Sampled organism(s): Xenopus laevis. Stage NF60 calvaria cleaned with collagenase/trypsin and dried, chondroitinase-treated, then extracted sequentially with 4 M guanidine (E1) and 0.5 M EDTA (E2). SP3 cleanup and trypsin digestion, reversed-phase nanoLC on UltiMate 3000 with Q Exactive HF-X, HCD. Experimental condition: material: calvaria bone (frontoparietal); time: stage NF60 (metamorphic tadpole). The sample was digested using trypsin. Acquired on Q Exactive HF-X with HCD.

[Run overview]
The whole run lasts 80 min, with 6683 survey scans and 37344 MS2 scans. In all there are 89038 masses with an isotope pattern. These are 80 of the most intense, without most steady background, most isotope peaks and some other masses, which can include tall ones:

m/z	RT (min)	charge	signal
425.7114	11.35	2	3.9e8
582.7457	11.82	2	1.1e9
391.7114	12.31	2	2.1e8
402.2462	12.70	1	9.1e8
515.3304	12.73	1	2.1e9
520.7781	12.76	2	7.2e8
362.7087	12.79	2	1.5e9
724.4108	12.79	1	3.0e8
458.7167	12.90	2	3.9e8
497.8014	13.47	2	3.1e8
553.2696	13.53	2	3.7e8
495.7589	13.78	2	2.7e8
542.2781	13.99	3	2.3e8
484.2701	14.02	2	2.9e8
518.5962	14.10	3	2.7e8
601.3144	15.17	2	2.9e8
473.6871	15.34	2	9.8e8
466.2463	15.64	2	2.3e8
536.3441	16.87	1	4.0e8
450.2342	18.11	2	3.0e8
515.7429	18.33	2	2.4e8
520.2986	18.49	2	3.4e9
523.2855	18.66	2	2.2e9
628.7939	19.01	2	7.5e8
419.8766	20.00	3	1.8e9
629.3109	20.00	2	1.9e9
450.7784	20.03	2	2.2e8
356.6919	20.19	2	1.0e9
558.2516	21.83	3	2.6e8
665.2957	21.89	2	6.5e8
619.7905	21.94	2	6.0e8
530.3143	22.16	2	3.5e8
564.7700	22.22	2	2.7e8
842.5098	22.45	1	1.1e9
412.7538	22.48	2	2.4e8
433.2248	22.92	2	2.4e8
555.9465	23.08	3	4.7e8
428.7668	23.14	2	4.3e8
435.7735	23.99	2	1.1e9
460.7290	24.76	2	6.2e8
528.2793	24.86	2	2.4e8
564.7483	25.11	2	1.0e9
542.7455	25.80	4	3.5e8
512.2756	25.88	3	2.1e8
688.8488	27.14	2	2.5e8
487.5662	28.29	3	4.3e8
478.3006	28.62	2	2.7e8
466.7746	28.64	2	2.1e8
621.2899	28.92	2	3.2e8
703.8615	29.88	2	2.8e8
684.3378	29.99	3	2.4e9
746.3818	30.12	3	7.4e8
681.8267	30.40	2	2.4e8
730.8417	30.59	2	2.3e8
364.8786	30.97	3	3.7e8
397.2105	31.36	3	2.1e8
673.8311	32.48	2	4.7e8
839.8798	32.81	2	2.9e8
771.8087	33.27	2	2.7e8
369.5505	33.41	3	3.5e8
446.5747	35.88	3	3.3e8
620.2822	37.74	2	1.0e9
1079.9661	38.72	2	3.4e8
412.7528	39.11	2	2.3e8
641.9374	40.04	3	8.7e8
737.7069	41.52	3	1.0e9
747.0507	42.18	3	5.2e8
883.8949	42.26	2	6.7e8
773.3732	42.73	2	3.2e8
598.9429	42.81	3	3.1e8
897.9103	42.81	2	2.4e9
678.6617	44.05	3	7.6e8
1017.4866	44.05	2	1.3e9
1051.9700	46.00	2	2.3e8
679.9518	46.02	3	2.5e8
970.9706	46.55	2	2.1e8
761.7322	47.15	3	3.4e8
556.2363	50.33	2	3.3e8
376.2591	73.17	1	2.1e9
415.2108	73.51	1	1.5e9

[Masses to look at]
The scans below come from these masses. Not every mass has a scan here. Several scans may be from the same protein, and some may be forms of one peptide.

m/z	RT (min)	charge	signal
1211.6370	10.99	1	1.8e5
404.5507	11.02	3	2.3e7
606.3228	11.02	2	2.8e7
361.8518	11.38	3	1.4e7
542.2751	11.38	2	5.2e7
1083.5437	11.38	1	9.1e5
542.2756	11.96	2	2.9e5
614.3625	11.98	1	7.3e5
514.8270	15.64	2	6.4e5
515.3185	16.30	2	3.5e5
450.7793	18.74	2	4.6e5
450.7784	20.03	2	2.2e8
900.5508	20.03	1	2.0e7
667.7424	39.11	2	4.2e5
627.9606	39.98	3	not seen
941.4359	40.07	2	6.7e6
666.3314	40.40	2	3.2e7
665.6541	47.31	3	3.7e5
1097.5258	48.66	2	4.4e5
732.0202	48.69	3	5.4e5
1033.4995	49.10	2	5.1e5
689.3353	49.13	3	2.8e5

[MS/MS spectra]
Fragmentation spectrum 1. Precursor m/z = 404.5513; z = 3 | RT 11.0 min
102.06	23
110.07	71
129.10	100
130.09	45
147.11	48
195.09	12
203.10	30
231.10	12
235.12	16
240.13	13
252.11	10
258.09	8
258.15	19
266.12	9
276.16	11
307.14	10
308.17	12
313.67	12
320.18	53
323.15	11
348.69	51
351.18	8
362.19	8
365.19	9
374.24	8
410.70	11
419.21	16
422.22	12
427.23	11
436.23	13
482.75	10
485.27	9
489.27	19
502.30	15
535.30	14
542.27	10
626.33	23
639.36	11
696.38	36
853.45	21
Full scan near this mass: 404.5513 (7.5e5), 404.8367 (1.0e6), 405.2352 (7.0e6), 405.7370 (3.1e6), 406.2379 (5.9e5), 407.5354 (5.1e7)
Identified fragments: y1 (147.11); y2 (276.16); y4 (489.27); y5 (626.33); y5(2+) (313.67); y8 (853.45); y8(2+) (427.23); y10(2+) (542.27); b7(2+) (362.19); b8(2+) (419.21); y1-18 (129.10); y1-17 (130.09); y2-18 (258.15); y9-18(2+) (482.75); b8-17(2+) (410.70); internal TE-28 (203.10); internal TE (231.10); internal HN (252.11); internal AVH (308.17); internal VHN (351.18); internal GAVH (365.19); internal AVHN (422.22); imm E (102.06); imm H (110.07)
Ranking: {"KTEGAVHNVEK": "99%"}

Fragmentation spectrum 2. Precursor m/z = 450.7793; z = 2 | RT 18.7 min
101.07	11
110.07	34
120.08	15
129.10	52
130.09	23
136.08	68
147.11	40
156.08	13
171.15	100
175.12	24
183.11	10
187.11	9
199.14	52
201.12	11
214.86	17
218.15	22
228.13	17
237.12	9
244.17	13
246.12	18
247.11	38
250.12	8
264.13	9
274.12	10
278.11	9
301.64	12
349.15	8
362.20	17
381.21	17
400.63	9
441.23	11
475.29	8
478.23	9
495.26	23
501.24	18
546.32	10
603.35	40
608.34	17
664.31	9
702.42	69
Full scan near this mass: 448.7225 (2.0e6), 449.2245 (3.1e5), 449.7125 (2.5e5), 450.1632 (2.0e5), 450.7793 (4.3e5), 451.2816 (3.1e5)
Identified fragments: y1 (147.11); y3 (362.20); y4 (475.29); y5 (546.32); y6 (603.35); y7 (702.42); b2 (199.14); y1-18 (129.10); y1-17 (130.09); a2 (171.15); internal VGA (228.13)
Ranking: {"VVVGALNTK": "99%"}

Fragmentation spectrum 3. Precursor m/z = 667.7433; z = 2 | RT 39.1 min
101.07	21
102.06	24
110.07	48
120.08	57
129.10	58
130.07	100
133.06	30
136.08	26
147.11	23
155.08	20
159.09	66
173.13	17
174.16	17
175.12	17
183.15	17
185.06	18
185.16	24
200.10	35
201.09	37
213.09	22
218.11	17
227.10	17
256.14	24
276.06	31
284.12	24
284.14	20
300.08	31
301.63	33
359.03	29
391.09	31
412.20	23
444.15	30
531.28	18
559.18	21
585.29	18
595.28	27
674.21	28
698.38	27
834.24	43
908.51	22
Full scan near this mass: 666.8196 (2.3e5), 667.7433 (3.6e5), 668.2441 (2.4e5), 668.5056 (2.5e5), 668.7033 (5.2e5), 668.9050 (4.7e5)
Identified fragments: y2 (218.11); b2 (276.06); b3 (391.09); b6 (674.21); b7 (834.24); y2-18 (200.10); y2-17 (201.09); internal PGE (284.12); internal PWQ (412.20); internal PGEC[+57.0215] (444.15); imm Q (101.07); imm E (102.06); imm W (159.09)
Ranking: {"DC[+57.0215]DPGEC[+57.0215]PWQA": "99%"}

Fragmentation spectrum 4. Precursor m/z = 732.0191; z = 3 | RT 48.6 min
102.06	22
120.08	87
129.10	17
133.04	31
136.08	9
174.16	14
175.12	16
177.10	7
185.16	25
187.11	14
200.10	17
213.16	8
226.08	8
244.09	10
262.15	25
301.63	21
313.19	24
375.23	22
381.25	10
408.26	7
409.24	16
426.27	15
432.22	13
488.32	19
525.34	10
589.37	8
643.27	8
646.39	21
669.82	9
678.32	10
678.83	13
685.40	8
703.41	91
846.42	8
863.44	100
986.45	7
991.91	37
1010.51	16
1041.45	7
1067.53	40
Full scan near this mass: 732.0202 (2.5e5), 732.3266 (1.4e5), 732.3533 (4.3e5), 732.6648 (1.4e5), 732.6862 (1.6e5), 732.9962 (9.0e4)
Identified fragments: y1 (175.12); y2 (262.15); y3 (375.23); y4 (488.32); y5 (589.37); y6 (646.39); y7 (703.41); y8 (863.44); y8(2+) (432.22); y9 (1010.51); y10 (1067.53); b2 (200.10); b3 (313.19); b4 (426.27); b5 (525.34); y7-18 (685.40); b4-18 (408.26); b4-17 (409.24); internal LV-28 (185.16); internal LV (213.16); internal EN-18 (226.08); internal EN (244.09); imm E (102.06); imm F (120.08); imm C(cam) (133.04)
Ranking: {"QALLVDDENEGFC[+57.0215]GGTILSR": "99%"}

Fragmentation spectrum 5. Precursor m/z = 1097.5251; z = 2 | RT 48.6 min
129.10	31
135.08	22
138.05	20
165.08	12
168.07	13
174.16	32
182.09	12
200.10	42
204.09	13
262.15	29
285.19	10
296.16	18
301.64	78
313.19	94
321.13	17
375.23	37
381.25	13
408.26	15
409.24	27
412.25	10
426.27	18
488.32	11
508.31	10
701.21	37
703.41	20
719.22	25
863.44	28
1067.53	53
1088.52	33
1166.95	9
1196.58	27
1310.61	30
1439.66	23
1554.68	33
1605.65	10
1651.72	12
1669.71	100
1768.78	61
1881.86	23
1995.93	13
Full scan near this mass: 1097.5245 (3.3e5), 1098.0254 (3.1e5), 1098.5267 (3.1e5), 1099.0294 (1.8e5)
The same neutral mass as scan 4, at another charge and at about the same time. The peaks in common include that scan's b3, b4, y2, y3, y4, y7, y8 and y10.
Identified fragments: y2 (262.15); y3 (375.23); y4 (488.32); y7 (703.41); y8 (863.44); y10 (1067.53); y11 (1196.58); y12 (1310.61); y13 (1439.66); y14 (1554.68); y15 (1669.71); y16 (1768.78); y17 (1881.86); b2 (200.10); b3 (313.19); b4 (426.27); b2-18 (182.09); b3-17 (296.16); b4-18 (408.26); b4-17 (409.24); b5-17 (508.31); a3 (285.19); prec-18(2+) (1088.52)
Ranking: {"QALLVDDENEGFC[+57.0215]GGTILSR": "99%"}

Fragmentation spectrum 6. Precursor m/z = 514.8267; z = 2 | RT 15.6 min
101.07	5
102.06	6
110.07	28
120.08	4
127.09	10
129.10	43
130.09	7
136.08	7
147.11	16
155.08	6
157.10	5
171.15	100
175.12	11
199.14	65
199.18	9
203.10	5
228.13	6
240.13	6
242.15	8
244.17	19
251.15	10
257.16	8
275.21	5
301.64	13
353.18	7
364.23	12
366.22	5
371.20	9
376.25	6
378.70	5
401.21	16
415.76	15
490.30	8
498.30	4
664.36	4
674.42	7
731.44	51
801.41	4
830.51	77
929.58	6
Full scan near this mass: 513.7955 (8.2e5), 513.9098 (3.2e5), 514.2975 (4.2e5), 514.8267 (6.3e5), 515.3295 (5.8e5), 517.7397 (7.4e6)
Compared with scan 2, this peptide measures about 128.09 Da heavier. Shared peaks include that scan's b2 and y1. Moved by the same mass: scan 2's y3 to 490.30 (y4 here), y5 to 674.42 (y6 here), y6 to 731.44 (y7 here), y7 to 830.51 (y8 here).
Identified fragments: y1 (147.11); y2 (275.21); y3 (376.25); y4 (490.30); y6 (674.42); y7 (731.44); y7(2+) (366.22); y8 (830.51); y8(2+) (415.76); y9 (929.58); b2 (199.14); y1-18 (129.10); y1-17 (130.09); a2 (171.15); internal VG (157.10); internal LN (228.13); internal GAL (242.15)
Ranking: {"VVVGALNTKK": "99%"}

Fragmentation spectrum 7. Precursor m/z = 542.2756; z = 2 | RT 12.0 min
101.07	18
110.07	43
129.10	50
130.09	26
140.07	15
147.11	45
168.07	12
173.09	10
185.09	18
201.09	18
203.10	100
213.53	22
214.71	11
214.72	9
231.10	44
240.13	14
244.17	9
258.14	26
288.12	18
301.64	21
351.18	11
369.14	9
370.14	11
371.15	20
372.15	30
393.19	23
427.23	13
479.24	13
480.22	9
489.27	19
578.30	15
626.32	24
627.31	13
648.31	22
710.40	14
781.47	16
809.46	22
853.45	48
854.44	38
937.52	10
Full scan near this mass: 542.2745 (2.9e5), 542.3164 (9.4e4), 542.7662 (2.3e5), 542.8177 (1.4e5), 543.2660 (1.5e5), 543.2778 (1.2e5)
Compared with scan 1, the neutral mass is about 128.10 Da lighter. Shared peaks include scan 1's y1, y4, y5, y8 and y8(2+).
Identified fragments: y1 (147.11); y4 (489.27); y5 (626.32); y8 (853.45); y8(2+) (427.23); b2 (231.10); b3 (288.12); y1-18 (129.10); y1-17 (130.09); y2-18 (258.14); a2 (203.10); internal VHN (351.18); internal HNVE (480.22); imm H (110.07)
Ranking: {"TEGAVHNVEK": "99%"}

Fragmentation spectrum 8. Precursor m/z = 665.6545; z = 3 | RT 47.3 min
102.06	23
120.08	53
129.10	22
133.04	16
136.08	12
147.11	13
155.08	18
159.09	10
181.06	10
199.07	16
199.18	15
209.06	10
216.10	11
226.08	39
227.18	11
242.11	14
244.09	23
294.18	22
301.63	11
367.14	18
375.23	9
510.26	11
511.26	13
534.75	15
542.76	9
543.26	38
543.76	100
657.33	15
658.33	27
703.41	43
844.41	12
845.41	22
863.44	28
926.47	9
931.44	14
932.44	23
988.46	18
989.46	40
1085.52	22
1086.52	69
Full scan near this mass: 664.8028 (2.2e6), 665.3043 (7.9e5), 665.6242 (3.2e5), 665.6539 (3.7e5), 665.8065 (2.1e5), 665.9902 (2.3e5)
Against scan 4, the neutral mass is about 199.09 Da lighter. The peaks in common include that scan's y3, y7 and y8. Shifted by that mass: that scan's b4 to 227.18 (b2 here).
Identified fragments: y3 (375.23); y7 (703.41); y8 (863.44); b2 (227.18); y8-18 (845.41); y17-18(2+) (932.44); a2 (199.18); internal GGT (216.10); imm E (102.06); imm F (120.08); imm C(cam) (133.04)
Ranking: {"LLVDDENEGFC[+57.0215]GGTILSR": "60%", "something else": "40%"}

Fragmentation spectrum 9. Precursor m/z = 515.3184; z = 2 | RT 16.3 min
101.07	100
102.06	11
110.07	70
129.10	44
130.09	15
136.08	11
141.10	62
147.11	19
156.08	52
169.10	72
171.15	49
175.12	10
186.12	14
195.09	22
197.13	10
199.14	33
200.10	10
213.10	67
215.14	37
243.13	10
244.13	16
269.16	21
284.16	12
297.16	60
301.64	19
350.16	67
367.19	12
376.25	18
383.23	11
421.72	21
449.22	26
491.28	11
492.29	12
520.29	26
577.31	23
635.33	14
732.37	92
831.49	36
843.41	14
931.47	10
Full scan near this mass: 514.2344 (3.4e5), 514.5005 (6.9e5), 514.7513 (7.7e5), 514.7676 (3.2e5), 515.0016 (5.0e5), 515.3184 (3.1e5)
Compared with scan 6, this peptide measures about 0.98 Da heavier. Shared peaks include scan 6's b2, y1 and y3. Shifted by that mass: that scan's y4 to 491.28, y8 to 831.49.
Identified fragments: y1 (147.11); y3 (376.25); y4 (491.28); y8 (831.49); b2 (199.14); y1-18 (129.10); y1-17 (130.09); a2 (171.15)
Ranking: {"VVVGALN[+0.9840]TKK": "75%", "something else": "25%"}

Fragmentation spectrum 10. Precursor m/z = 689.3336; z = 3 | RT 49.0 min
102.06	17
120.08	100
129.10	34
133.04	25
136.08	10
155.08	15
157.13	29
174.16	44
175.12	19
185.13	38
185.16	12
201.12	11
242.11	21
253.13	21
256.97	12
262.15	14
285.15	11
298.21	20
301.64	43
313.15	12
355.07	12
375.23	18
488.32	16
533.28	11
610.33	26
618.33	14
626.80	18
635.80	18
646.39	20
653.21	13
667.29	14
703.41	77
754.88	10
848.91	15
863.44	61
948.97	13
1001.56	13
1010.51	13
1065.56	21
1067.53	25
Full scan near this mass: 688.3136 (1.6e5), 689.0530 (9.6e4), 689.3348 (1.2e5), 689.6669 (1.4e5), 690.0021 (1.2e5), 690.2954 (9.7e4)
Against scan 4, this peptide measures about 128.06 Da lighter. Recurring here: that scan's y2, y3, y4, y6, y7, y8, y9 and y10. Shifted by that mass: that scan's b3 to 185.13 (b2 here), b4 to 298.21 (b3 here).
Identified fragments: y1 (175.12); y2 (262.15); y3 (375.23); y4 (488.32); y6 (646.39); y7 (703.41); y8 (863.44); y9 (1010.51); y10 (1067.53); b2 (185.13); b3 (298.21); a2 (157.13); internal LS (201.12); imm E (102.06); imm F (120.08); imm C(cam) (133.04)
Ranking: {"ALLVDDENEGFC[+57.0215]GGTILSR": "99%"}

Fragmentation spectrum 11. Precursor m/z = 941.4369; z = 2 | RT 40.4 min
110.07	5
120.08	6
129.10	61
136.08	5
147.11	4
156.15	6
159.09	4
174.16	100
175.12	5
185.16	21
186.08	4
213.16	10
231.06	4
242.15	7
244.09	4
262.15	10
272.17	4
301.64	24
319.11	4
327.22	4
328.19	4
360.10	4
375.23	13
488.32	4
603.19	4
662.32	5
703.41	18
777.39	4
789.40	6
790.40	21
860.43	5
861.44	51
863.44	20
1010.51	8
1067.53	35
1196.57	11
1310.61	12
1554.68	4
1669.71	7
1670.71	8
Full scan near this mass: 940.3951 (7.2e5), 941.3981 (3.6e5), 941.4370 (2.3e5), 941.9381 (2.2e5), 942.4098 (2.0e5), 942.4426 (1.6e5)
Against scan 10, this peptide measures about 184.12 Da lighter. The peaks in common include that scan's y1, y2, y3, y4, y7, y8, y9 and y10.
Identified fragments: y1 (175.12); y2 (262.15); y3 (375.23); y4 (488.32); y7 (703.41); y8 (863.44); y9 (1010.51); y10 (1067.53); y11 (1196.57); y12 (1310.61); y14 (1554.68); y15 (1669.71); b2 (213.16); b3 (328.19); a2 (185.16); internal DDE (360.10); imm F (120.08); y15 iso1 (1670.71)
Ranking: {"LVDDENEGFC[+57.0215]GGTILSR": "99%"}

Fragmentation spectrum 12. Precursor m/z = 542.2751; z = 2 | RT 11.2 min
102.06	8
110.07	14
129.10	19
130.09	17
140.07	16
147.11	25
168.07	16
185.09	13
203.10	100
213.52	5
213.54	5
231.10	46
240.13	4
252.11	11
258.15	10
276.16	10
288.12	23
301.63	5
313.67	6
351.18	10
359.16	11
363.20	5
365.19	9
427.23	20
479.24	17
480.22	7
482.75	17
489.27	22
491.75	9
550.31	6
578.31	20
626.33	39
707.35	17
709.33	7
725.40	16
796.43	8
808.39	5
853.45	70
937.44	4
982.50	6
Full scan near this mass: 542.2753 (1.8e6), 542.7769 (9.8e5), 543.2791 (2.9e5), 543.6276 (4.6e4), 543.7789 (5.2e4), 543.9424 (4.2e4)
The same precursor as scan 7. Shared peaks include that scan's b2, b3, y1, y4, y5, y8 and y8(2+).
Identified fragments: y1 (147.11); y2 (276.16); y4 (489.27); y5 (626.33); y5(2+) (313.67); y6 (725.40); y6(2+) (363.20); y7 (796.43); y8 (853.45); y8(2+) (427.23); y9 (982.50); y9(2+) (491.75); b2 (231.10); b3 (288.12); b4 (359.16); b7 (709.33); b8 (808.39); b9 (937.44); y1-18 (129.10); y1-17 (130.09); y2-18 (258.15); y9-18(2+) (482.75); a2 (203.10); internal HN (252.11); internal VHN (351.18); internal GAVH (365.19); internal HNVE (480.22); imm E (102.06); imm H (110.07)
Ranking: {"TEGAVHNVEK": "99%"}

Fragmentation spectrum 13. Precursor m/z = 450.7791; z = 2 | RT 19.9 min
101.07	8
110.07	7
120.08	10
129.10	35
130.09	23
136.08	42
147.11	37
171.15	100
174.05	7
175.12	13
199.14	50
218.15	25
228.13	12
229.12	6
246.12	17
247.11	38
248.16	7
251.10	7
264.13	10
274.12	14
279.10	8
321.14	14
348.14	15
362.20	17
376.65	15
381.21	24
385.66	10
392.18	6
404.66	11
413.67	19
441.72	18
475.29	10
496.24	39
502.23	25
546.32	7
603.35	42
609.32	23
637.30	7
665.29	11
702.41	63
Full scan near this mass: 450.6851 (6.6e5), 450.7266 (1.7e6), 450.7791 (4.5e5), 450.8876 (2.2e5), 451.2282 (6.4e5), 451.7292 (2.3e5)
Same precursor as scan 2. The peaks in common include scan 2's b2, y1, y3, y4, y5, y6 and y7.
Identified fragments: y1 (147.11); y2 (248.16); y3 (362.20); y4 (475.29); y5 (546.32); y6 (603.35); y7 (702.41); b2 (199.14); y1-18 (129.10); y1-17 (130.09); a2 (171.15); internal LN (228.13)
Ranking: {"VVVGALNTK": "99%"}

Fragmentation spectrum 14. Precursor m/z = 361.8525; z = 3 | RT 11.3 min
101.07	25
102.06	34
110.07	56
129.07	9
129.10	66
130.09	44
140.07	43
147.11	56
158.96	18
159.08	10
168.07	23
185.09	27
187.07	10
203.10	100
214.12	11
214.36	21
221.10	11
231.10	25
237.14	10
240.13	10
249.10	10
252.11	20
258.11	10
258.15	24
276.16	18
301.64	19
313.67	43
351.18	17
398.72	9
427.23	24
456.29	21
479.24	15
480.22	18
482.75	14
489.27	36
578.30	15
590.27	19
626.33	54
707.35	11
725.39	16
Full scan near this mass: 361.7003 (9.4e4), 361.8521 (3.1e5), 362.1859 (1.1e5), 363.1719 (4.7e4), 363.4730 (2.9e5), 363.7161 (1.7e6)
Same neutral mass as scan 12, in a different charge state and at about the same time. Shared peaks include that scan's b2, y1, y2, y4, y5, y5(2+), y6 and y8(2+).
Identified fragments: y1 (147.11); y2 (276.16); y4 (489.27); y5 (626.33); y5(2+) (313.67); y6 (725.39); y7(2+) (398.72); y8(2+) (427.23); b2 (231.10); y1-18 (129.10); y1-17 (130.09); y2-18 (258.15); y9-18(2+) (482.75); a2 (203.10); internal GA-28 (101.07); internal GA (129.07); internal EG-28 (159.08); internal EG (187.07); internal NV (214.12); internal VH (237.14); internal HN (252.11); internal EGA (258.11); internal VHN (351.18); internal HNVE (480.22); imm E (102.06); imm H (110.07)
Ranking: {"TEGAVHNVEK": "99%"}

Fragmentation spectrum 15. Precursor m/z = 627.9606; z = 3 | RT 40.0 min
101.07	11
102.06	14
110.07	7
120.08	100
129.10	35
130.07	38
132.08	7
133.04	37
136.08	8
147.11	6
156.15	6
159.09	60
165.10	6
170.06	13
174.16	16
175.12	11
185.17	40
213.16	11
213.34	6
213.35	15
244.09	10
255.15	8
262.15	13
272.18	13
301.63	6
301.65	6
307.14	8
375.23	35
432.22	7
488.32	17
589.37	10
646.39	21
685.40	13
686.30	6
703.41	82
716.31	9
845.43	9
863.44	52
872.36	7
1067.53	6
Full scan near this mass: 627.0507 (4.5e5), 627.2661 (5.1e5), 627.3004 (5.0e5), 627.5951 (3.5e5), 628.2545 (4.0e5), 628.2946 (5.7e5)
Same neutral mass as scan 11, at another charge and at about the same time. The peaks in common include that scan's b2, y1, y2, y3, y4, y7, y8 and y10.
Identified fragments: y1 (175.12); y2 (262.15); y3 (375.23); y4 (488.32); y5 (589.37); y6 (646.39); y7 (703.41); y8 (863.44); y8(2+) (432.22); y10 (1067.53); b2 (213.16); b6 (686.30); b8 (872.36); y7-18 (685.40); y8-18 (845.43); a2 (185.17); internal EN (244.09); imm E (102.06); imm F (120.08); imm C(cam) (133.04)
Ranking: {"LVDDENEGFC[+57.0215]GGTILSR": "99%"}

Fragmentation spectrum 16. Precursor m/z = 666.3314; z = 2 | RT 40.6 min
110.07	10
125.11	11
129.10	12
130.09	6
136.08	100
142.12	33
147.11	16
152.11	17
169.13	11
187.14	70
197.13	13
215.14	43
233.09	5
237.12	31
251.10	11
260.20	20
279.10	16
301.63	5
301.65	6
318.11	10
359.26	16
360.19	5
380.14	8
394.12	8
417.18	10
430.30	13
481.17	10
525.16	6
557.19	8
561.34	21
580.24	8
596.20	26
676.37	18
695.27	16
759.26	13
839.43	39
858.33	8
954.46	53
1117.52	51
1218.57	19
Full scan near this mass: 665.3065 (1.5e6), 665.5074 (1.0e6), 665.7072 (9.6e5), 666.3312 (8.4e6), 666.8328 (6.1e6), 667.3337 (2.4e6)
Identified fragments: y1 (147.11); y2 (260.20); y3 (359.26); y4 (430.30); y5 (561.34); y6 (676.37); y7 (839.43); y8 (954.46); y9 (1117.52); y10 (1218.57); b2 (215.14); y1-18 (129.10); y1-17 (130.09); b2-18 (197.13); b3-18 (360.19); a2 (187.14); internal YD-28 (251.10); internal YD (279.10); internal DMA (318.11); internal TYD (380.14); internal DYD (394.12); internal DMAV (417.18); internal YDMA (481.17); internal DYDM (525.16); internal YDYD (557.19); imm Y (136.08)
Ranking: {"LTYDYDMAVIK": "99%"}

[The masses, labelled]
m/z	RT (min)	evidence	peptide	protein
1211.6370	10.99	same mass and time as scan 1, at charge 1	KTEGAVHNVEK	f10.L
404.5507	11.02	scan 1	KTEGAVHNVEK	f10.L
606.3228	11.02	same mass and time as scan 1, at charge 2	KTEGAVHNVEK	f10.L
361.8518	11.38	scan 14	TEGAVHNVEK	f10.L
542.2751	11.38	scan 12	TEGAVHNVEK	f10.L
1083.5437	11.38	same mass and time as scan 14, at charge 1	TEGAVHNVEK	f10.L
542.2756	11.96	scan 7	TEGAVHNVEK	f10.L
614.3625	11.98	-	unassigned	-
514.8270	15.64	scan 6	VVVGALNTKK	f10.L
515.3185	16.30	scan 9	VVVGALN[+0.9840]TKK (uncertain)	f10.L, if the peptide is right
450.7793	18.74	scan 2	VVVGALNTK	f10.L
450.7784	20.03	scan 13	VVVGALNTK	f10.L
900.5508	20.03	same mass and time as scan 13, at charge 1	VVVGALNTK	f10.L
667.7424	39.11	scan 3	DC[+57.0215]DPGEC[+57.0215]PWQA	f10.L
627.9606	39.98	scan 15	LVDDENEGFC[+57.0215]GGTILSR	f10.L
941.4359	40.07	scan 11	LVDDENEGFC[+57.0215]GGTILSR	f10.L
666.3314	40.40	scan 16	LTYDYDMAVIK	f10.L
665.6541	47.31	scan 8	LLVDDENEGFC[+57.0215]GGTILSR (uncertain)	f10.L, if the peptide is right
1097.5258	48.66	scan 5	QALLVDDENEGFC[+57.0215]GGTILSR	f10.L
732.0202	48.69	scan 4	QALLVDDENEGFC[+57.0215]GGTILSR	f10.L
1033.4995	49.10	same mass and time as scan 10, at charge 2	ALLVDDENEGFC[+57.0215]GGTILSR	f10.L
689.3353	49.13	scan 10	ALLVDDENEGFC[+57.0215]GGTILSR	f10.L

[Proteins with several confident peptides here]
- Scans 1, 2, 3, 4, 5, 6, 7, 10, 11, 12, 13, 14, 15 and 16: 9 peptides of coagulation factor Xa (f10.L, Q6PAG2). These scans cover residues 233-261, 279-298 and 308-318 of its 462 residues. Scans 8 and 9 may belong here too.